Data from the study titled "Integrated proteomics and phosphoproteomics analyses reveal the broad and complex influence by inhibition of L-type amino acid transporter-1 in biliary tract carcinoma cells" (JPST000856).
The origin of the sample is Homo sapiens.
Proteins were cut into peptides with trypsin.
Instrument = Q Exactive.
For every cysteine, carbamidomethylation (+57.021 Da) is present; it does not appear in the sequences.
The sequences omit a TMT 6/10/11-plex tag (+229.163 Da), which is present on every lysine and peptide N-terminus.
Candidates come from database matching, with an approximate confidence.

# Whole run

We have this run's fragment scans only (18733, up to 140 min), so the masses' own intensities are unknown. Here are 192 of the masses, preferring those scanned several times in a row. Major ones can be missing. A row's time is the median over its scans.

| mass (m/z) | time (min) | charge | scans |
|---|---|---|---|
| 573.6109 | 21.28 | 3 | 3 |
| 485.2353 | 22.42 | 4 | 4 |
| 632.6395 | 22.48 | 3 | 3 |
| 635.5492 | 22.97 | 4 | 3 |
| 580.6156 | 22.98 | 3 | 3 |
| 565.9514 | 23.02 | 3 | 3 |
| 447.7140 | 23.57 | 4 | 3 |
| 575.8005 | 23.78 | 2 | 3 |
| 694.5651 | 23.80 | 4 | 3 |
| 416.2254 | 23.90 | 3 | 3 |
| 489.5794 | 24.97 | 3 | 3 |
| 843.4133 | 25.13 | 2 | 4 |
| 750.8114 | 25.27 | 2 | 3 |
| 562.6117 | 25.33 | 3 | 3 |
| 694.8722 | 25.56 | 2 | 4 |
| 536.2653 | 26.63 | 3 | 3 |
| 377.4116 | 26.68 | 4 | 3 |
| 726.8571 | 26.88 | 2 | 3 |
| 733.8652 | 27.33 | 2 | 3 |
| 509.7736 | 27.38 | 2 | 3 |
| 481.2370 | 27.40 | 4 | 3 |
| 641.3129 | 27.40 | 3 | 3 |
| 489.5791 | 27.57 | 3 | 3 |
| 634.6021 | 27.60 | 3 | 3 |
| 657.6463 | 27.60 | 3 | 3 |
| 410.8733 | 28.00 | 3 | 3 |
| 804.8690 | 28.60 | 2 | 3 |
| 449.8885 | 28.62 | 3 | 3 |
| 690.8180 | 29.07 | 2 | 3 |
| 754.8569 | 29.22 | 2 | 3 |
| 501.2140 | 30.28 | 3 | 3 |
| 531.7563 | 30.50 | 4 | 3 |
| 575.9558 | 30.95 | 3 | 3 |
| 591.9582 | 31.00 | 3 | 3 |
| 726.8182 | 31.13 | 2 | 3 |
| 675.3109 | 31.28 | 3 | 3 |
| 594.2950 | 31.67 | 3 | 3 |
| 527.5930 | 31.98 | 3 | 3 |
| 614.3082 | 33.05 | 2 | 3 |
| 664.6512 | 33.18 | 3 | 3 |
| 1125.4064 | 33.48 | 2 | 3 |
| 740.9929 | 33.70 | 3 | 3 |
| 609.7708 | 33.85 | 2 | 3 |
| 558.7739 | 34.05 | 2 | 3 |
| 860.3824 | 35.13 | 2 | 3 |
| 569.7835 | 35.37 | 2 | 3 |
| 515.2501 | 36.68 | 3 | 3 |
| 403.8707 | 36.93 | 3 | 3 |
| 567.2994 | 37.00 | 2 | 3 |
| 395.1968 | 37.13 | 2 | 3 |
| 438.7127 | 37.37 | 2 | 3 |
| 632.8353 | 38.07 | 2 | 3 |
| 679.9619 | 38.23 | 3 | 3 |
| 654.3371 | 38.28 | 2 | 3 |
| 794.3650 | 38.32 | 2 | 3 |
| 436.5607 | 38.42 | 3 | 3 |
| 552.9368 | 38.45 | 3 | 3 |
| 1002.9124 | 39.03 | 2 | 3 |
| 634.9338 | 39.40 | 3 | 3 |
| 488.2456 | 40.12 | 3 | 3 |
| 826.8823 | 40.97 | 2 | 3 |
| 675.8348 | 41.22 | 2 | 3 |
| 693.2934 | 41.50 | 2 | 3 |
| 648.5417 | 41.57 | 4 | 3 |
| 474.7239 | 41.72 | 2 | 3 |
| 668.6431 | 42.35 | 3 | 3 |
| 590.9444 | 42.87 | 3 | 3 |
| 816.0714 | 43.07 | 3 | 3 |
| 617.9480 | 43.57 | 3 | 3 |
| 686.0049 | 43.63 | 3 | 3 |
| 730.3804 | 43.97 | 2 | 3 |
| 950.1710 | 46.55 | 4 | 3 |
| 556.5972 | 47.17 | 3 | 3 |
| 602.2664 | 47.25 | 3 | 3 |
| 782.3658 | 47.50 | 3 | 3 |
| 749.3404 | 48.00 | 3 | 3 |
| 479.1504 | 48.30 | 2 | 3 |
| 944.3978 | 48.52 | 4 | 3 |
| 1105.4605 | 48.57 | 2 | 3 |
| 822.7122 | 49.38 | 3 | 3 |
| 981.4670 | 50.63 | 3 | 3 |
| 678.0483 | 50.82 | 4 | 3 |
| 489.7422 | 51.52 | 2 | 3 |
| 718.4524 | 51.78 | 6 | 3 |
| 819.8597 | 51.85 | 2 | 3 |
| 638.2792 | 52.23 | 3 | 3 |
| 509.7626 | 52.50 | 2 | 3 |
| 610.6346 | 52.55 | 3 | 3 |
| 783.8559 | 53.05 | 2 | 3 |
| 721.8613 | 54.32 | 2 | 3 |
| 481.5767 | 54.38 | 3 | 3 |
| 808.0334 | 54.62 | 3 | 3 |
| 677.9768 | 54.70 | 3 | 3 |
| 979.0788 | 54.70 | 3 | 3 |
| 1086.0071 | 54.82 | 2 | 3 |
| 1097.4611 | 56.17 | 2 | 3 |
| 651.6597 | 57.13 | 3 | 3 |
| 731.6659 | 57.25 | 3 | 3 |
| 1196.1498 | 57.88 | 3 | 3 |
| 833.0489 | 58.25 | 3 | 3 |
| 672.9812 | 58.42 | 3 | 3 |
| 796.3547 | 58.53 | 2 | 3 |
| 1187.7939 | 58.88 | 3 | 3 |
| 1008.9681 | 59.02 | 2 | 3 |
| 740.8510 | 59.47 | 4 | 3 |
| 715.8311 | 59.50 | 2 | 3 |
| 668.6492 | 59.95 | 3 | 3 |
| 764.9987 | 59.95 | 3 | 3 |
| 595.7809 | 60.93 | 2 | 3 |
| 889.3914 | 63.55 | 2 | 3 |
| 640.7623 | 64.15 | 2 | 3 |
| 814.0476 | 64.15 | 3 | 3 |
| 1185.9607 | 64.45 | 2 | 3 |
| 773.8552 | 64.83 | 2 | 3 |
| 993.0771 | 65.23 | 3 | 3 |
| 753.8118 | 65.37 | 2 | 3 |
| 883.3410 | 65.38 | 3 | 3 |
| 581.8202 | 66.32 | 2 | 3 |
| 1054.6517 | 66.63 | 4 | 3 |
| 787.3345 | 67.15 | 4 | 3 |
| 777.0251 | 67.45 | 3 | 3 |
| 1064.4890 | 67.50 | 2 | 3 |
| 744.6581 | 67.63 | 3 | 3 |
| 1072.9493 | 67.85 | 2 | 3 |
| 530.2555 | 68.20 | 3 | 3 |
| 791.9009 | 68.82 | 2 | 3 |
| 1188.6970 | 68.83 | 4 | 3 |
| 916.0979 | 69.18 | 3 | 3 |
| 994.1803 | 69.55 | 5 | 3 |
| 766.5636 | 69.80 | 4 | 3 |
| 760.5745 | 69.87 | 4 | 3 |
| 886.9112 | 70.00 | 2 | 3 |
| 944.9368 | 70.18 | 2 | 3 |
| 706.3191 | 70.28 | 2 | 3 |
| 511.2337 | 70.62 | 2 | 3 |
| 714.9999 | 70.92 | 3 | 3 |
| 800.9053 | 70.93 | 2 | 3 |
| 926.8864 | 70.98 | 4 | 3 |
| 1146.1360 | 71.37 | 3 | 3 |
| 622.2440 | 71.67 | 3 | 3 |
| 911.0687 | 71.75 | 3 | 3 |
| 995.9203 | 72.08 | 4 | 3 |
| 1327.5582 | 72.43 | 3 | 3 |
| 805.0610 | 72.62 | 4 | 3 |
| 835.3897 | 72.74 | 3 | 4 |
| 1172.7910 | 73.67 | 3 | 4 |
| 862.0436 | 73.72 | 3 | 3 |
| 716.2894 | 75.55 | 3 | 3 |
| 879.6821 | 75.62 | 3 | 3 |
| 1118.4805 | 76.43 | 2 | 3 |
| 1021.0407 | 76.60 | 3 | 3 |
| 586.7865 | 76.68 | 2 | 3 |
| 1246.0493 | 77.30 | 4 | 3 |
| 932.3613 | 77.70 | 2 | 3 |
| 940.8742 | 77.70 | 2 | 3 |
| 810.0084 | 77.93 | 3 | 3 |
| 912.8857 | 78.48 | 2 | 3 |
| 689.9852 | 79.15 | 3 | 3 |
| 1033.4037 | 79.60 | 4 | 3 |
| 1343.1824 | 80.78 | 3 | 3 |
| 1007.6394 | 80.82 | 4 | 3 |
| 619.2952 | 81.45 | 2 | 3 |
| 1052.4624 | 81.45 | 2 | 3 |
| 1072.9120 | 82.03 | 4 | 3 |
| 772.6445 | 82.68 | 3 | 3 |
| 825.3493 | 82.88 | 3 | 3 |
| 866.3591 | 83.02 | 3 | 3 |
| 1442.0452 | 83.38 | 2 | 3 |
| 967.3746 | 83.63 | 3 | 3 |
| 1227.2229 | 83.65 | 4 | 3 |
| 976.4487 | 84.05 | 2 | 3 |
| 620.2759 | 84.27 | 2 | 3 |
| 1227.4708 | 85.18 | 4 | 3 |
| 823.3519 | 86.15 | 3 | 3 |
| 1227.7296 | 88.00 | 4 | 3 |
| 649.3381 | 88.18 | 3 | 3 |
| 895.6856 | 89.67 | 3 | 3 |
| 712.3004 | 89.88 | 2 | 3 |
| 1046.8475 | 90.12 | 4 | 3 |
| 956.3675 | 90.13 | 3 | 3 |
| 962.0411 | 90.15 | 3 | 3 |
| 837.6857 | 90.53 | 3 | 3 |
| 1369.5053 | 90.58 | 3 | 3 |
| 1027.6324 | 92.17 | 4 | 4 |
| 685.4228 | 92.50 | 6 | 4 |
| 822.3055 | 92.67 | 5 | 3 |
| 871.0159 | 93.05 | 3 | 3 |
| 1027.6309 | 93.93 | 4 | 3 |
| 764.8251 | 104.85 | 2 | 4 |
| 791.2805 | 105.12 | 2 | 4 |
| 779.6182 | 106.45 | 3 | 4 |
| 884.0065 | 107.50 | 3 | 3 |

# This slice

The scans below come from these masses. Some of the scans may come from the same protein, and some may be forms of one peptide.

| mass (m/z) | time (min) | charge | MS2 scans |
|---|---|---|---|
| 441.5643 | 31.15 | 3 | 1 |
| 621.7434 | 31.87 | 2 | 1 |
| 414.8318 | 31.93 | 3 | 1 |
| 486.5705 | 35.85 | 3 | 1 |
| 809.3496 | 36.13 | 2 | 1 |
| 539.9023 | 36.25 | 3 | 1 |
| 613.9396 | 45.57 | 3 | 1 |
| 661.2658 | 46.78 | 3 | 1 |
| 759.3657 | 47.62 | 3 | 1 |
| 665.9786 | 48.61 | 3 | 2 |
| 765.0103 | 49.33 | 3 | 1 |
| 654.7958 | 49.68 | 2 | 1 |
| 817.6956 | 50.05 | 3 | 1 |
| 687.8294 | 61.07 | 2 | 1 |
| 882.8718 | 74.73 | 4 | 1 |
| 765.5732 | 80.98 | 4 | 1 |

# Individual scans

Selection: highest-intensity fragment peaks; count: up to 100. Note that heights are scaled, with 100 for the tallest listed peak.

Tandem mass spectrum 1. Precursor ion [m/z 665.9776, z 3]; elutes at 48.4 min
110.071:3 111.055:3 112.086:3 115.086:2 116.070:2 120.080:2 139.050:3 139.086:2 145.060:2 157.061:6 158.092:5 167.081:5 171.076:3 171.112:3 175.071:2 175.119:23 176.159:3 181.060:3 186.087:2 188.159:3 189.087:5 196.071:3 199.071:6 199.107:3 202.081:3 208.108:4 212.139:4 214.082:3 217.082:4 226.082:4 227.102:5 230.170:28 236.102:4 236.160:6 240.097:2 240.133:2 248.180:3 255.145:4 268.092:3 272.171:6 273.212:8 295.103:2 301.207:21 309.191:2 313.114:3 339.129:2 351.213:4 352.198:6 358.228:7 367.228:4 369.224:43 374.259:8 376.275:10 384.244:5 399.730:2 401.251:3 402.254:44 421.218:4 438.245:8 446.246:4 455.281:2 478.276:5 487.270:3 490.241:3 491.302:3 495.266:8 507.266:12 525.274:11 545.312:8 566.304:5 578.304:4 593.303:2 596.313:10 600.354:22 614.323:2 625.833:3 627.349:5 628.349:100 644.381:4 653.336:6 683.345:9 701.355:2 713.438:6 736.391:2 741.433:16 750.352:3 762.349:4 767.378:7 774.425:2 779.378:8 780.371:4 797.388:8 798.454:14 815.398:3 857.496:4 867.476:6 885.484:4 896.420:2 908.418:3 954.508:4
Matches:
1) ATPELGSSENSASS[+79.9663]PPR, fairly confident, 95%
Protein: Fanconi anemia group J protein (BRIP1, Q9BX63)
Annotation: 112.086 (immonium R-17); 145.060 (internal-GS); 157.061 (internal-SS-18); 158.092 (y1-17); 171.112 (internal-LG); 175.071 (internal-SS); 175.119 (y1); 189.087 (internal-SE-28); 199.071 (internal-SE-18); 199.107 (internal-TP); 202.081 (internal-NS); 217.082 (internal-SE); 227.102 (internal-PE); 230.170 (cleaved tag); 255.145 (y2-17); 272.171 (y2); 273.212 (a1); 301.207 (b1); 351.213 (y3-18); 352.198 (y3-17); 369.224 (y3); 374.259 (a2); 384.244 (b2-18); 402.254 (b2); 438.245 (y4-98); 525.274 (y5-98); 596.313 (y6-98); 600.354 (a4); 628.349 (b4); 683.345 (y7-98); 713.438 (a5); 741.433 (b5); 797.388 (y8-98); 798.454 (b6); 857.496 (a7); 867.476 (b7-18); 885.484 (b7); 954.508 (b8-18)

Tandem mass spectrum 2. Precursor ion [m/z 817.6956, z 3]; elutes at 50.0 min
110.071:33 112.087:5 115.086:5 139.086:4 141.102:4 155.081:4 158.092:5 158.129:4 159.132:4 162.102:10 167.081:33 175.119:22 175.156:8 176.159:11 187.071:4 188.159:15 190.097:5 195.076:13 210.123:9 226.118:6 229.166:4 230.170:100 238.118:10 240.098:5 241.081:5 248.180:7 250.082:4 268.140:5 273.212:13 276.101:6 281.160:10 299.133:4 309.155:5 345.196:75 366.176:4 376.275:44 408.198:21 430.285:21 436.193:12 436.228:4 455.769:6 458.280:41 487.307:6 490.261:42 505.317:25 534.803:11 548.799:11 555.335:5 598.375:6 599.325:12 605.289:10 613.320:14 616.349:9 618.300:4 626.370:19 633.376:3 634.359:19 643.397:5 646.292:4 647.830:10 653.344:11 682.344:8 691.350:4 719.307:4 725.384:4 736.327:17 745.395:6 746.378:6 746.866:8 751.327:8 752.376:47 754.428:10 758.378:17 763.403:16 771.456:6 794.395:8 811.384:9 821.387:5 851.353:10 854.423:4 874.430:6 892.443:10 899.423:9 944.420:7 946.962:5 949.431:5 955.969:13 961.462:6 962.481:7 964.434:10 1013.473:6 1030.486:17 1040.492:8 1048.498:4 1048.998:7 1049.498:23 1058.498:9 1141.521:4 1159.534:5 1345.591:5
Matches:
1) DLPAQRGEES[+79.9663]S[+79.9663]EEEEK, confident, 99%
Protein: HIRA-interacting protein 3 (HIRIP3, Q9BW71)
Annotation: 112.087 (immonium R-17); 230.170 (cleaved tag); 345.196 (b1); 376.275 (y1); 430.285 (a2); 455.769 (b6^2); 458.280 (b2); 487.307 (y2-18); 505.317 (y2); 548.799 (b8^2); 555.335 (b3); 598.375 (a4); 613.320 (b9^2); 616.349 (y3-18); 626.370 (b4); 634.359 (y3); 647.830 (b10-98^2); 745.395 (y4-18); 746.378 (y4-17); 754.428 (b5); 763.403 (y4); 874.430 (y5-18); 892.443 (y5); 961.462 (y6-98)

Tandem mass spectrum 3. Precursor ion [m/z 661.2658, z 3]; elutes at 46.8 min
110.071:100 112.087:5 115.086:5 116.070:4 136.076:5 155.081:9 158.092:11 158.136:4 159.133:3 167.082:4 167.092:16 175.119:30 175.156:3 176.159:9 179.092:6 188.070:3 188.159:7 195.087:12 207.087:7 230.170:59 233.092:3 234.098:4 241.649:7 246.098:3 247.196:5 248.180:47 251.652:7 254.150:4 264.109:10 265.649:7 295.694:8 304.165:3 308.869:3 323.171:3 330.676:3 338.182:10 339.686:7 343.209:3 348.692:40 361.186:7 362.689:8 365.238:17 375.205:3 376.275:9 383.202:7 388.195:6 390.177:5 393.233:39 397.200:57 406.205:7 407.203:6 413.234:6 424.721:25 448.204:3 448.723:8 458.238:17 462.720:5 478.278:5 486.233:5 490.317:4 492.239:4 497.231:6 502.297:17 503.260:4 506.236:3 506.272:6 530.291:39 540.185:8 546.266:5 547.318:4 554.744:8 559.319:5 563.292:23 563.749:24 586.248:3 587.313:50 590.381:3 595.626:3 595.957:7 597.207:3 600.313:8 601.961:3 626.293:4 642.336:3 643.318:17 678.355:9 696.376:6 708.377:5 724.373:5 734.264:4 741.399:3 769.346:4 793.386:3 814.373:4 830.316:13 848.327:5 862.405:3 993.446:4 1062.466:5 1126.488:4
Matches:
1) YHGHS[+79.9663]MSDPGVS[+79.9663]YR, confident, 99%
Protein: Pyruvate dehydrogenase E1 component subunit alpha, somatic form, mitochondrial (PDHA1, P08559) (or a close relative)
Annotation: 110.071 (immonium H); 112.087 (immonium R-17); 136.076 (immonium Y); 155.081 (internal-PG); 158.092 (y1-17); 167.092 (internal-HG-28); 175.119 (y1); 195.087 (internal-HG); 230.170 (cleaved tag); 254.150 (internal-PGV); 265.649 (b2^2); 330.676 (y6-98^2); 338.182 (y2); 362.689 (b4^2); 365.238 (a1); 393.233 (b1); 397.200 (b5-98^2); 407.203 (y3-98); 462.720 (b6-98^2); 497.231 (y9-98^2); 502.297 (a2); 506.236 (b7-98^2); 506.272 (y4-98); 530.291 (b2); 559.319 (a3); 563.292 (y5-98); 563.749 (b8-98^2); 587.313 (b3); 696.376 (a4); 724.373 (b4); 793.386 (b5-98); 862.405 (y8-98); 993.446 (y9-98); 1126.488 (b8-98)

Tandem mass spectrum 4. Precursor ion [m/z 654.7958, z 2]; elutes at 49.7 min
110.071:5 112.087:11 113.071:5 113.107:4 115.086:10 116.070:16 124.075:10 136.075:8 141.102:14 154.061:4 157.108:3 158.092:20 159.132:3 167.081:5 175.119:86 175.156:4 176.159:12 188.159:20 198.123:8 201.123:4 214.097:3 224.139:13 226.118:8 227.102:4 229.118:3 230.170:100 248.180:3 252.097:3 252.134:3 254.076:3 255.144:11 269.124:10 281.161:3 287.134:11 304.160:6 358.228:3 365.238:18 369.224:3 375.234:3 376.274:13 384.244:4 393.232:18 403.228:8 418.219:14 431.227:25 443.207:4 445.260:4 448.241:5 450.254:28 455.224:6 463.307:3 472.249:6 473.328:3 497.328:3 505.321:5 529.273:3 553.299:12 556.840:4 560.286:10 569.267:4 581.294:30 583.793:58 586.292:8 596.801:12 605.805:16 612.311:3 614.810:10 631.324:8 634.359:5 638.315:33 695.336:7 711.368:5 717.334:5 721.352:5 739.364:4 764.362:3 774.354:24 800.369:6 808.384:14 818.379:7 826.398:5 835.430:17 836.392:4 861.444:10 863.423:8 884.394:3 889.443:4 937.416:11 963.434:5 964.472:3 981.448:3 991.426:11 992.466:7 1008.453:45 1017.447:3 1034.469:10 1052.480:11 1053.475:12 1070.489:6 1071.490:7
Matches:
1) YGMGTS[+79.9663]VER, confident, 98%
Protein: Pyruvate dehydrogenase E1 component subunit alpha, somatic form, mitochondrial (PDHA1, P08559)
Annotation: 112.087 (immonium R-17); 136.075 (immonium Y); 157.108 (y1-18); 158.092 (y1-17); 175.119 (y1); 230.170 (cleaved tag); 287.134 (y2-17); 304.160 (y2); 365.238 (a1); 393.232 (b1); 403.228 (y3); 450.254 (b2); 472.249 (y4-98); 553.299 (a3); 581.294 (b3); 605.805 (prec-98^2); 638.315 (b4); 711.368 (a5); 721.352 (b5-18); 739.364 (b5); 808.384 (b6-98); 818.379 (y8-98)

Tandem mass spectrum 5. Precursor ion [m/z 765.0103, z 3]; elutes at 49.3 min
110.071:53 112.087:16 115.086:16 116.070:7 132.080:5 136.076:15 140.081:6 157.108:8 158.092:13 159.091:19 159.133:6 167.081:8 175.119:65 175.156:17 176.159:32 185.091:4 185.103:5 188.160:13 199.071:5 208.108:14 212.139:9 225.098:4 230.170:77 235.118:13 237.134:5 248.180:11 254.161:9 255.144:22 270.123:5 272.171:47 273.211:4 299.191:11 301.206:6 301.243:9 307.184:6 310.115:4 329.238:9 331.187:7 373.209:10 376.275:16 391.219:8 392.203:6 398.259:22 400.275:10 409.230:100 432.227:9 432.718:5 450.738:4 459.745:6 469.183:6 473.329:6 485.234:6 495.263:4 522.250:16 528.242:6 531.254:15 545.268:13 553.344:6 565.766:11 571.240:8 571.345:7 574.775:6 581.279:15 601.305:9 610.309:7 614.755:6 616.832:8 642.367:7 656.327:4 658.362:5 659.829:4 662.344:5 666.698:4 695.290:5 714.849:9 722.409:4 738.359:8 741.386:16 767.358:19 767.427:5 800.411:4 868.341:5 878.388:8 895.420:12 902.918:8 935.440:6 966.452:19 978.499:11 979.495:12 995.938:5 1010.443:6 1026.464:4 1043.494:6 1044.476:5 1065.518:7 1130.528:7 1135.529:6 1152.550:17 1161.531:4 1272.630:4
Matches:
1) S[+79.9663]TGRGEEDSVAQWGDHPR, leaning, 75%
2) ST[+79.9663]GRGEEDSVAQWGDHPR, doubtful, 25%
The site of the modification is ambiguous.
Protein: Uncharacterized protein KIAA1671 (KIAA1671, Q9BY89)
Annotation, taking the likeliest candidate: 110.071 (immonium H); 112.087 (immonium R-17); 157.108 (y1-18); 158.092 (y1-17); 159.091 (immonium W); 175.119 (y1); 230.170 (cleaved tag); 235.118 (internal-HP); 254.161 (y2-18); 255.144 (y2-17); 272.171 (y2); 307.184 (b4-98^2); 310.115 (internal-GDH); 391.219 (y3-18); 392.203 (y3-17); 409.230 (y3); 522.250 (b8-98^2); 565.766 (b9-98^2); 571.240 (b8^2); 581.279 (y5); 614.755 (b9^2); 714.849 (b12-98^2); 767.358 (y6); 878.388 (y7-17); 895.420 (y7); 966.452 (y8); 1043.494 (b8-98); 1065.518 (y9); 1130.528 (b9-98); 1135.529 (y10-17); 1152.550 (y10)

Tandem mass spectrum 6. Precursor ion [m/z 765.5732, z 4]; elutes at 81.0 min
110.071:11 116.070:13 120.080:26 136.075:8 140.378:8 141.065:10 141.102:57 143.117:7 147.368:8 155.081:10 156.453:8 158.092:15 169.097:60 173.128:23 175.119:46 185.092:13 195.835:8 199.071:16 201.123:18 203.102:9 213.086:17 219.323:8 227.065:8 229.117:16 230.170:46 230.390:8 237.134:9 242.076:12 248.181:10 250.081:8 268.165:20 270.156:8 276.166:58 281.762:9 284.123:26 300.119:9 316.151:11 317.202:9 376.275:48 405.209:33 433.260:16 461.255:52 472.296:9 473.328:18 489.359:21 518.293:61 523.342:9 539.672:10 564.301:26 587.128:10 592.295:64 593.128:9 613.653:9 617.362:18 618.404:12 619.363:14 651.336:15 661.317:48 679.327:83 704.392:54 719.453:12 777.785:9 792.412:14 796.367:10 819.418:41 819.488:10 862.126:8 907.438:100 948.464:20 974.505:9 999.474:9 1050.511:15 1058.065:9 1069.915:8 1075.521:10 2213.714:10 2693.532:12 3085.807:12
Matches:
1) SGSMSLDPAVADGSES[+79.9663]ET[+79.9663]EDSVLETR selected as M+1, tentative, 60%
2) SGSMSLDPAVADGS[+79.9663]ES[+79.9663]ETEDSVLETR selected as M+1, doubtful, 20%
3) SGSMSLDPAVADGS[+79.9663]ESET[+79.9663]EDSVLETR selected as M+1, doubtful, 15%
The site of the modification is ambiguous.
Protein: Ecotropic viral integration site 5 protein homolog (EVI5, O60447)
Annotation, taking the likeliest candidate: 141.102 (internal-PA-28); 158.092 (y1-17); 169.097 (internal-PA); 173.128 (internal-SL-28); 175.119 (y1); 185.092 (internal-DP-28); 201.123 (internal-SL); 213.086 (internal-DP); 229.117 (internal-LD); 230.170 (cleaved tag); 268.165 (internal-PAV); 276.166 (y2); 284.123 (internal-DPA); 316.151 (internal-SLD); 317.202 (b1); 405.209 (y3); 433.260 (a3); 461.255 (b3); 518.293 (y4); 564.301 (a4); 592.295 (b4); 617.362 (y5); 651.336 (a5); 661.317 (b5-18); 679.327 (b5); 704.392 (y6); 777.785 (y12^2); 792.412 (b6); 819.418 (y7); 907.438 (b7); 948.464 (y8); 1075.521 (b9)

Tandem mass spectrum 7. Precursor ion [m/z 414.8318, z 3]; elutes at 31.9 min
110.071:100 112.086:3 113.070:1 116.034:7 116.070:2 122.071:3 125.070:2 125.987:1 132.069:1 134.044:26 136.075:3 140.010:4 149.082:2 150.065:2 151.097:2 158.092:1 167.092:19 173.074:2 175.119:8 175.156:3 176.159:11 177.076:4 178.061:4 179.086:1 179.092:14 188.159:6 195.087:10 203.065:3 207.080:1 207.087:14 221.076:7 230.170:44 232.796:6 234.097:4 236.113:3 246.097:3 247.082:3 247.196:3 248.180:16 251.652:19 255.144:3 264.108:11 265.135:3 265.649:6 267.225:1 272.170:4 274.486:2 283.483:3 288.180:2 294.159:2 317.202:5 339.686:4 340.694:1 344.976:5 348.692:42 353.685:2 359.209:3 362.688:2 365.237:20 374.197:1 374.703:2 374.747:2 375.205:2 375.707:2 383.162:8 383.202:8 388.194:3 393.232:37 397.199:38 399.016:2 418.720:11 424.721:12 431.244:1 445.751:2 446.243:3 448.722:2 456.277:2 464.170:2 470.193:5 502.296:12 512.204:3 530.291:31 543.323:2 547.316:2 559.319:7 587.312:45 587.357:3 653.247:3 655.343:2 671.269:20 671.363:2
Against scan 3, this peptide measures about 739.30 Da lighter. Recurring here: that scan's b1, b2, b2^2, b3 and b4^2.
Matches:
1) YHGHS[+79.9663]MSD, confident, 98%
Protein: Pyruvate dehydrogenase E1 component subunit alpha, somatic form, mitochondrial (PDHA1, P08559) (or a close relative)
Annotation: 110.071 (immonium H); 116.034 (y1-18); 134.044 (y1); 136.075 (immonium Y); 167.092 (internal-HG-28); 195.087 (internal-HG); 203.065 (y2-18); 221.076 (y2); 230.170 (cleaved tag); 265.649 (b2^2); 294.159 (b3^2); 353.685 (b4-18^2); 362.688 (b4^2); 365.237 (a1); 393.232 (b1); 397.199 (b5-98^2); 502.296 (a2); 530.291 (b2); 559.319 (a3); 587.312 (b3)

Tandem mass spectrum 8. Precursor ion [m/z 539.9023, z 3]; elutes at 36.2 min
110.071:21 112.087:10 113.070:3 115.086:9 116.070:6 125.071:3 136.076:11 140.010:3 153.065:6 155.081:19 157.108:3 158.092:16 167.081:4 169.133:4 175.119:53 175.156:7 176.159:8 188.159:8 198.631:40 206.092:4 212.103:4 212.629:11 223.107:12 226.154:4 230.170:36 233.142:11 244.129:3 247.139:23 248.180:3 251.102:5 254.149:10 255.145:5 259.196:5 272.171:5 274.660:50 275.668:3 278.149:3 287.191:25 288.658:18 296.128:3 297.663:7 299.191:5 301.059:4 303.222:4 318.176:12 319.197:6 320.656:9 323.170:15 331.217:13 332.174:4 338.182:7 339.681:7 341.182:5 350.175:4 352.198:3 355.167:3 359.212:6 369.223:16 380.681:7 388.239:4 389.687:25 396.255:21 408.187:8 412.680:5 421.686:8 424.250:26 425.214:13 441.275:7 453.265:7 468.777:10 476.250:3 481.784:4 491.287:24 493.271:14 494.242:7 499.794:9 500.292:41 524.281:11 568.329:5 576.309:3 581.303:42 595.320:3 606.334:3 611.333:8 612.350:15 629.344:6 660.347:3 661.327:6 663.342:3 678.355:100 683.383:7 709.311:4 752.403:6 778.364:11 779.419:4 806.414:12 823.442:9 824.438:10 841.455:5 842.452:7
Matches:
1) GHS[+79.9663]M[+15.9949]SDPGVSYR, confident, 98%
Protein: Pyruvate dehydrogenase E1 component subunit alpha, somatic form, mitochondrial (PDHA1, P08559) (or a close relative)
Annotation: 110.071 (immonium H); 112.087 (immonium R-17); 136.076 (immonium Y); 157.108 (y1-18); 158.092 (y1-17); 175.119 (y1); 212.629 (b2^2); 230.170 (cleaved tag); 244.129 (internal-GVS); 247.139 (b3-98^2); 254.149 (internal-PGV); 259.196 (a1); 287.191 (b1); 296.128 (b3^2); 320.656 (b4-98^2); 338.182 (y2); 339.681 (y6^2); 341.182 (internal-PGVS); 396.255 (a2); 408.187 (y3-17); 421.686 (b6-98^2); 424.250 (b2); 425.214 (y3); 493.271 (b3-98); 524.281 (y4); 581.303 (y5); 660.347 (y6-18); 661.327 (y6-17); 678.355 (y6)

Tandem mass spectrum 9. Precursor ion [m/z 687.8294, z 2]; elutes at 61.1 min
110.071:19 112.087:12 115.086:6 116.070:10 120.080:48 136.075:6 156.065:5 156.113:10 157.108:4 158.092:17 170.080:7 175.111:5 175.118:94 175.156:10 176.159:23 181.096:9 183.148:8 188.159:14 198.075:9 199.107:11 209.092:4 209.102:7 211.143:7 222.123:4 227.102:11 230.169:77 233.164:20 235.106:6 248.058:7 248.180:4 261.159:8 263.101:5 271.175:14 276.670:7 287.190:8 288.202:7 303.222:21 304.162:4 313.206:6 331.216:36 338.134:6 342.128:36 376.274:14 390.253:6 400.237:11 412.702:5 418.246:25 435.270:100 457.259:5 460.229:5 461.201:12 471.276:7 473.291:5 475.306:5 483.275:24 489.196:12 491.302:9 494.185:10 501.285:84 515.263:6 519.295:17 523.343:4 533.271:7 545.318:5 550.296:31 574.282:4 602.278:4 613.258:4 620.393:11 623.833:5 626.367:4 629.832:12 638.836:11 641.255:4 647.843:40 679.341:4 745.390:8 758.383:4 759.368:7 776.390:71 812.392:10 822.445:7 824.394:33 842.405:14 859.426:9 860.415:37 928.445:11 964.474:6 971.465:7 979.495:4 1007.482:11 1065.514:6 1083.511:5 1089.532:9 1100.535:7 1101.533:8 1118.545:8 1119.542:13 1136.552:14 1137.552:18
Matches:
1) TST[+79.9663]PEDFIR, confident, 98%
Protein: Talin-1 (TLN1, Q9Y490)
Annotation: 112.087 (immonium R-17); 120.080 (immonium F); 157.108 (y1-18); 158.092 (y1-17); 175.118 (y1); 199.107 (internal-PE-28); 209.092 (internal-PE-18); 227.102 (internal-PE); 230.169 (cleaved tag); 233.164 (internal-FI-28); 235.106 (internal-DF-28); 261.159 (internal-FI); 263.101 (internal-DF); 271.175 (y2-17); 288.202 (y2); 303.222 (a1); 331.216 (b1); 342.128 (internal-PED); 390.253 (a2); 400.237 (b2-18); 418.246 (b2); 435.270 (y3); 489.196 (internal-PEDF); 501.285 (b3-98); 533.271 (y4-17); 550.296 (y4); 602.278 (internal-PEDFI); 638.836 (prec-98^2); 679.341 (y5); 758.383 (y6-18); 759.368 (y6-17); 776.390 (y6); 842.405 (b6-98); 859.426 (y7-98)

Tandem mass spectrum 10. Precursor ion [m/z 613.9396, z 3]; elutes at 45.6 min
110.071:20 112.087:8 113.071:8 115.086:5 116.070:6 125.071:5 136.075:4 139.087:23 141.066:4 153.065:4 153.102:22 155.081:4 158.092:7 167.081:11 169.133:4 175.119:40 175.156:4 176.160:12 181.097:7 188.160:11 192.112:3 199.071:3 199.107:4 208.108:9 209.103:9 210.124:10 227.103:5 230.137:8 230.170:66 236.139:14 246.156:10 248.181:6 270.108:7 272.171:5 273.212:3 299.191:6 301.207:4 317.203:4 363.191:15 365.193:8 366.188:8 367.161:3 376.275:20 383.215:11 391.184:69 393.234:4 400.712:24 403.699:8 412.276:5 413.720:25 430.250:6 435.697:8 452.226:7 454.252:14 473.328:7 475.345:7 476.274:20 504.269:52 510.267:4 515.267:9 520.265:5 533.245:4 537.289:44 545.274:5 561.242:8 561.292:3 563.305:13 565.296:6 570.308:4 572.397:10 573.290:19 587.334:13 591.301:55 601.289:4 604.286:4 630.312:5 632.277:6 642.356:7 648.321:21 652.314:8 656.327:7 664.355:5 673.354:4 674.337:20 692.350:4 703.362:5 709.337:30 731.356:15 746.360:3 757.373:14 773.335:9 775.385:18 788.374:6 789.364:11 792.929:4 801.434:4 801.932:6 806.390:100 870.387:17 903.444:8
Matches:
1) CLSTT[+79.9663]PPGDM[+15.9949]AHAR selected as M+1, tentative, 60%
2) CLST[+79.9663]TPPGDM[+15.9949]AHAR selected as M+1, doubtful, 5%
3) other, doubtful, 35%
The site of the modification is ambiguous.
Protein: Uncharacterized protein KIAA1671 (KIAA1671, Q9BY89), if the peptide is right
Annotation, taking the likeliest candidate: 110.071 (immonium H); 112.087 (immonium R-17); 158.092 (y1-17); 175.119 (y1); 192.112 (y3^2); 230.170 (cleaved tag); 246.156 (y2); 366.188 (y3-17); 383.215 (y3); 403.699 (y8-64^2); 435.697 (y8^2); 454.252 (y4); 537.289 (y5-64); 601.289 (y5); 652.314 (y6-64); 673.354 (b4-18); 709.337 (y7-64); 773.335 (y7); 806.390 (y8-64); 870.387 (y8); 903.444 (y9-64)

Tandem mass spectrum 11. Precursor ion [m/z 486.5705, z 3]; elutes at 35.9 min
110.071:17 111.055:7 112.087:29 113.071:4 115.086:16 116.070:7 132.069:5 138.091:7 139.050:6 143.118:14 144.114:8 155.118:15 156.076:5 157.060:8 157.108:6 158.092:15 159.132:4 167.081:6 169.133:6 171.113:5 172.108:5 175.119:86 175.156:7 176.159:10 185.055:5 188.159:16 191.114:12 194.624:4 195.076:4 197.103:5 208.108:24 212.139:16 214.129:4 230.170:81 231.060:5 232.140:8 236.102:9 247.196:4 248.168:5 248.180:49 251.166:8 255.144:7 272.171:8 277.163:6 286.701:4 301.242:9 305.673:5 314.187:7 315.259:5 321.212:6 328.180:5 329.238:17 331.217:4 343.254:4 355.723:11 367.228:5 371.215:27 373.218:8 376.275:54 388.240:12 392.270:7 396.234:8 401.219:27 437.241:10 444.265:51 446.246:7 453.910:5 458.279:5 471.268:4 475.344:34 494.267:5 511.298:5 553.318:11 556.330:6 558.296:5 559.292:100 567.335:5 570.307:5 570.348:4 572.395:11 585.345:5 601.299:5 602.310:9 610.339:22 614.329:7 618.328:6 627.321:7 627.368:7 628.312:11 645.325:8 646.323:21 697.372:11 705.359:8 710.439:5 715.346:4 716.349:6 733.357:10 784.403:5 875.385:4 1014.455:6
Matches:
1) VDDSSGS[+79.9663]IGRR, confident, 98%
Protein: Glycine--tRNA ligase (GARS1, P41250)
Annotation: 112.087 (immonium R-17); 157.108 (y1-18); 158.092 (y1-17); 175.119 (y1); 194.624 (y3^2); 230.170 (cleaved tag); 251.166 (y4^2); 301.242 (a1); 314.187 (y6-98^2); 329.238 (b1); 331.217 (y2); 371.215 (y3-17); 388.240 (y3); 401.219 (y8-98^2); 444.265 (b2); 453.910 (prec-98^3); 559.292 (b3); 570.348 (y5-98); 618.328 (a4); 627.368 (y6-98); 628.312 (b4-18); 646.323 (b4); 705.359 (a5); 715.346 (b5-18); 733.357 (b5)

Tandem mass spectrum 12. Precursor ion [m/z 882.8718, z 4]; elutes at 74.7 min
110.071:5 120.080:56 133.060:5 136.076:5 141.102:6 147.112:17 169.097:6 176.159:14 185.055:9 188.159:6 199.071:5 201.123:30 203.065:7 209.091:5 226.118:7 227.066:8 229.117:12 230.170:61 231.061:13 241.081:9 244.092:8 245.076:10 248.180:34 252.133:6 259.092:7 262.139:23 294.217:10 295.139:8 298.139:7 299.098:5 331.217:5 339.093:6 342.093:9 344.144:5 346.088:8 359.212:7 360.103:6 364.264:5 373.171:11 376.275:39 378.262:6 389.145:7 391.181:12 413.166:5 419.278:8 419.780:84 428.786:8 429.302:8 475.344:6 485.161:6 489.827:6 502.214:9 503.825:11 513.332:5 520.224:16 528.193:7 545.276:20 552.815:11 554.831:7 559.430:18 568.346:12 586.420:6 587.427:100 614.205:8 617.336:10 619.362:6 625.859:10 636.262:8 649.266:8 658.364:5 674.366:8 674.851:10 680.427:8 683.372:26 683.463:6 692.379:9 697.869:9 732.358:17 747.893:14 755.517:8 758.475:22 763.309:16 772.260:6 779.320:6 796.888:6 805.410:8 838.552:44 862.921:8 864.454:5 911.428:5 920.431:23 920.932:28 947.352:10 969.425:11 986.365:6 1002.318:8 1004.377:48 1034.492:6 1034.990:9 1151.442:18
Matches: unassigned

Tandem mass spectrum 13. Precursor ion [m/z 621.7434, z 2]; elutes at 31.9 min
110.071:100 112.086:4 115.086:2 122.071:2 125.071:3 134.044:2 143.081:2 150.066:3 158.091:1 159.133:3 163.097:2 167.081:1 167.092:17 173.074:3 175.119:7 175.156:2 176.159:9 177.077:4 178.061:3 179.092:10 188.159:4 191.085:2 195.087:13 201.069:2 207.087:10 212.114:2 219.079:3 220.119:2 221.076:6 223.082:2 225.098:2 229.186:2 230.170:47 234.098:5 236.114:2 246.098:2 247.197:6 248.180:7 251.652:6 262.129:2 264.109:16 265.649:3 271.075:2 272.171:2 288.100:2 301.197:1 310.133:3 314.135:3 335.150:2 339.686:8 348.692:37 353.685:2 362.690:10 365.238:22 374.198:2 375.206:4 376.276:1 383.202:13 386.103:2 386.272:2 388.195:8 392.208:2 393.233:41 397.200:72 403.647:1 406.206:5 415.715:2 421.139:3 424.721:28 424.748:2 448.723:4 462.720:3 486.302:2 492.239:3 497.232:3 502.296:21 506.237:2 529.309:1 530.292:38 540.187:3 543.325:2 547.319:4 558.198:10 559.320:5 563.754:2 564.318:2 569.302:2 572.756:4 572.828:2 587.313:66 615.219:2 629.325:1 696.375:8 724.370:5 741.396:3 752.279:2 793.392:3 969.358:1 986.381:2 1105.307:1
The same neutral mass as scan 7, in a different charge state and at about the same time. Recurring here: that scan's b1, b2, b3, b4^2, y1 and y2.
Matches:
1) YHGHS[+79.9663]MSD, confident, 99%
Protein: Pyruvate dehydrogenase E1 component subunit alpha, somatic form, mitochondrial (PDHA1, P08559) (or a close relative)
Annotation: 110.071 (immonium H); 134.044 (y1); 167.092 (internal-HG-28); 191.085 (internal-MS-28); 195.087 (internal-HG); 201.069 (internal-MS-18); 219.079 (internal-MS); 221.076 (y2); 230.170 (cleaved tag); 353.685 (b4-18^2); 362.690 (b4^2); 365.238 (a1); 393.233 (b1); 397.200 (b5-98^2); 421.139 (y4-98); 462.720 (b6-98^2); 502.296 (a2); 506.237 (b7-98^2); 530.292 (b2); 558.198 (y5-98); 559.320 (a3); 569.302 (b3-18); 572.756 (prec-98^2); 587.313 (b3); 615.219 (y6-98); 696.375 (a4); 724.370 (b4); 752.279 (y7-98); 793.392 (b5-98)

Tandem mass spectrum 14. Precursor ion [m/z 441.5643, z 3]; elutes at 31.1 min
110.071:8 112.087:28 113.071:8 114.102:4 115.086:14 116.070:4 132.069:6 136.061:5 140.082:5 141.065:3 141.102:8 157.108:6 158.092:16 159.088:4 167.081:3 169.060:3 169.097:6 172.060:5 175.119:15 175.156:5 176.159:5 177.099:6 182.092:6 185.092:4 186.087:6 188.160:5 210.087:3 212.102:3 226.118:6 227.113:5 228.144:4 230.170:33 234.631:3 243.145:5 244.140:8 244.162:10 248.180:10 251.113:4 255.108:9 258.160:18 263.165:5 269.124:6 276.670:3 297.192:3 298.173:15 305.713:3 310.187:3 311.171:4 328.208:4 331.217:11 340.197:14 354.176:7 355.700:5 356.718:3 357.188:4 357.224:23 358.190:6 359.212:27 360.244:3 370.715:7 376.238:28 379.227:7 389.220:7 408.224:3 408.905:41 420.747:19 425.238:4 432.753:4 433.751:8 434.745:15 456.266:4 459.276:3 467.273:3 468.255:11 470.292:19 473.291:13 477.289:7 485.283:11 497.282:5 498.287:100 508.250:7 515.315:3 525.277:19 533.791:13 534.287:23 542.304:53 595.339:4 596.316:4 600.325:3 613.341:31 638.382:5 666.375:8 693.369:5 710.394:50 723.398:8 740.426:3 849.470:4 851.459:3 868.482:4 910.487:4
Matches:
1) ERPAGQLS[+79.9663]R, confident, 99%
Protein: Segment polarity protein dishevelled homolog DVL-1 (DVL1, O14640)
Annotation: 112.087 (immonium R-17); 141.102 (internal-PA-28); 157.108 (y1-18); 158.092 (y1-17); 169.097 (internal-PA); 175.119 (y1); 186.087 (internal-GQ); 226.118 (internal-PAG); 230.170 (cleaved tag); 243.145 (y4-98^2); 244.140 (y2-98); 258.160 (b2^2); 298.173 (b3-17^2); 331.217 (a1); 354.176 (internal-PAGQ); 355.700 (y7-98^2); 357.224 (y3-98); 359.212 (b1); 370.715 (b5^2); 408.905 (prec-98^3); 433.751 (y8-98^2); 434.745 (b6^2); 485.283 (y4-98); 498.287 (b2-17); 515.315 (b2); 542.304 (y5-98); 595.339 (b3-17); 613.341 (y6-98); 666.375 (b4-17); 710.394 (y7-98); 723.398 (b5-17); 740.426 (b5); 851.459 (b6-17); 868.482 (b6)

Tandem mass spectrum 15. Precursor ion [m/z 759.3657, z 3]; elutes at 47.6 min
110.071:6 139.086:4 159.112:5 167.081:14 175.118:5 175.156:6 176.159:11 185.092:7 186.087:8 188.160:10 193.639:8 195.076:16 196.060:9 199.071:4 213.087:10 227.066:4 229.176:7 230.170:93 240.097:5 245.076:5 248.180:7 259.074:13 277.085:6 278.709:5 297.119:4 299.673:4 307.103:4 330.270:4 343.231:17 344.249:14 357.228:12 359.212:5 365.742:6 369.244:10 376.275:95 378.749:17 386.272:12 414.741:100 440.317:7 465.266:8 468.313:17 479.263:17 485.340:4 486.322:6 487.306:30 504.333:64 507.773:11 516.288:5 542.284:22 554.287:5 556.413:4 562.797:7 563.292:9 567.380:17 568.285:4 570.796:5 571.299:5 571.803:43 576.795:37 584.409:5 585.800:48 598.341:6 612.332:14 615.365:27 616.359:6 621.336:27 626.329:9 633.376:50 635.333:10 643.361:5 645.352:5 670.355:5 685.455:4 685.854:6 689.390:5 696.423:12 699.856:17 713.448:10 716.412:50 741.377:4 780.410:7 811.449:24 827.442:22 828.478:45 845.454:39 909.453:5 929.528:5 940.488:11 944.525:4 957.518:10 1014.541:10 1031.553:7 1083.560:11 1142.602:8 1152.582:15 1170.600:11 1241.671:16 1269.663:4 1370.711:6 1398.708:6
Matches:
1) RVVEDEGS[+79.9663]SVEM[+15.9949]EQK, fairly confident, 90%
2) RVVEDEGSS[+79.9663]VEM[+15.9949]EQK, doubtful, 5%
The site of the modification is ambiguous.
Protein: Coiled-coil domain-containing protein 82 (CCDC82, Q8N4S0)
Annotation, taking the likeliest candidate: 193.639 (b1^2); 227.066 (internal-ED-18); 230.170 (cleaved tag); 245.076 (internal-ED); 259.074 (internal-EM[+15.9949]-18); 277.085 (internal-EM[+15.9949]); 357.228 (b4^2); 376.275 (y1); 386.272 (b1); 414.741 (b5^2); 468.313 (b2-17); 479.263 (b6^2); 485.340 (b2); 486.322 (y2-18); 487.306 (y2-17); 504.333 (y2); 507.773 (b7^2); 542.284 (b8-98^2); 556.413 (a3); 567.380 (b3-17); 584.409 (b3); 585.800 (b9-98^2); 615.365 (y3-18); 633.376 (y3); 635.333 (b10-98^2); 685.455 (a4); 696.423 (b4-17); 699.856 (b11-98^2); 713.448 (b4); 716.412 (y4-64); 780.410 (y4); 811.449 (b5-17); 828.478 (b5); 845.454 (y5-64); 909.453 (y5); 929.528 (a6); 940.488 (b6-17); 944.525 (y6-64); 957.518 (b6); 1014.541 (b7); 1031.553 (y7-64); 1083.560 (b8-98); 1170.600 (b9-98); 1269.663 (b10-98); 1398.708 (b11-98)

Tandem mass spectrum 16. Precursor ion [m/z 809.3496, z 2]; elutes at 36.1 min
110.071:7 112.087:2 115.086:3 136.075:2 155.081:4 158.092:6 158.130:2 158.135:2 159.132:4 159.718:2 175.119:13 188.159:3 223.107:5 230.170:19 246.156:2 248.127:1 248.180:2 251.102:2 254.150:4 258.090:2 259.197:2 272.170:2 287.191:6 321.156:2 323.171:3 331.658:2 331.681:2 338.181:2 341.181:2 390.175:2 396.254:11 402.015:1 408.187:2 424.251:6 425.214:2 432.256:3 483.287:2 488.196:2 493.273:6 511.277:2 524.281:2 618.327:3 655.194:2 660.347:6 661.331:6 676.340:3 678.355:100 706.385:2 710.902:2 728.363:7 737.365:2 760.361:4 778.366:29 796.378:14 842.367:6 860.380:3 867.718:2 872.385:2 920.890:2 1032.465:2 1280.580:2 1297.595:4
The same neutral mass as scan 8, at another charge and at about the same time. A modification may sit on another residue here, which would move the fragments between the two sites. Shared peaks include scan 8's b1, b2, y1, y2, y3, y4 and y6.
Matches:
1) GHSM[+15.9949]S[+79.9663]DPGVSYR, leaning, 65%
2) GHS[+79.9663]M[+15.9949]SDPGVSYR, doubtful, 35%
The site of the modification is ambiguous.
Protein: Pyruvate dehydrogenase E1 component subunit alpha, somatic form, mitochondrial (PDHA1, P08559) (or a close relative)
Annotation, taking the likeliest candidate: 110.071 (immonium H); 112.087 (immonium R-17); 136.075 (immonium Y); 155.081 (internal-PG); 158.092 (y1-17); 175.119 (y1); 223.107 (internal-SY-28); 230.170 (cleaved tag); 251.102 (internal-SY); 254.150 (internal-PGV); 259.197 (a1); 287.191 (b1); 321.156 (y2-17); 338.181 (y2); 341.181 (internal-PGVS); 396.254 (a2); 408.187 (y3-17); 424.251 (b2); 425.214 (y3); 483.287 (a3); 493.273 (b3-18); 511.277 (b3); 524.281 (y4); 660.347 (y6-18); 661.331 (y6-17); 678.355 (y6); 760.361 (prec-98^2); 842.367 (b6-98)

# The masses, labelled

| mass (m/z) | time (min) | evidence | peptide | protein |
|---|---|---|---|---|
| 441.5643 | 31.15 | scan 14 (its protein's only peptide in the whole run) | ERPAGQLS[+79.9663]R | DVL1 (rests on one peptide) |
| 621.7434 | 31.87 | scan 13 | YHGHS[+79.9663]MSD | PDHA1 (or a close relative) |
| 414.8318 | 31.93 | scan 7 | YHGHS[+79.9663]MSD | PDHA1 (or a close relative) |
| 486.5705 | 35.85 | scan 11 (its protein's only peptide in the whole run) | VDDSSGS[+79.9663]IGRR | GARS1 (rests on one peptide) |
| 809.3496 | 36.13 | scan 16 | GHSM[+15.9949]S[+79.9663]DPGVSYR (site uncertain) | PDHA1 (or a close relative) |
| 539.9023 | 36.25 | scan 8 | GHS[+79.9663]M[+15.9949]SDPGVSYR | PDHA1 (or a close relative) |
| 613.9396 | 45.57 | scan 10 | CLSTT[+79.9663]PPGDM[+15.9949]AHAR selected as M+1 (uncertain) | KIAA1671, if the peptide is right |
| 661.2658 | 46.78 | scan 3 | YHGHS[+79.9663]MSDPGVS[+79.9663]YR | PDHA1 (or a close relative) |
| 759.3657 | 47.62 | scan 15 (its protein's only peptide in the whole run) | RVVEDEGS[+79.9663]SVEM[+15.9949]EQK (site uncertain) | CCDC82 (rests on one peptide) |
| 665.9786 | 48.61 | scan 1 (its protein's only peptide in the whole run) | ATPELGSSENSASS[+79.9663]PPR | BRIP1 (rests on one peptide) |
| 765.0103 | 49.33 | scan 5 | S[+79.9663]TGRGEEDSVAQWGDHPR (site uncertain) | KIAA1671 |
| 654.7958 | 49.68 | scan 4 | YGMGTS[+79.9663]VER | PDHA1 |
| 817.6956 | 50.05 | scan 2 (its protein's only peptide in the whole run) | DLPAQRGEES[+79.9663]S[+79.9663]EEEEK | HIRIP3 (rests on one peptide) |
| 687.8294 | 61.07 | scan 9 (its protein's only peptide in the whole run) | TST[+79.9663]PEDFIR | TLN1 (rests on one peptide) |
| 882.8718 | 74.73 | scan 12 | unknown | - |
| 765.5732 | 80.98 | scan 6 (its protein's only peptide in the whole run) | SGSMSLDPAVADGSES[+79.9663]ET[+79.9663]EDSVLETR selected as M+1 (site uncertain) | EVI5 (rests on one peptide) |

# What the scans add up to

- Scans 3, 4, 7, 8, 13 and 16: 4 peptides of Pyruvate dehydrogenase E1 component subunit alpha, somatic form, mitochondrial (PDHA1, P08559). These scans cover residues 227-235 and 289-302 of its 390 residues. 3 of the peptides could also come from a close relative.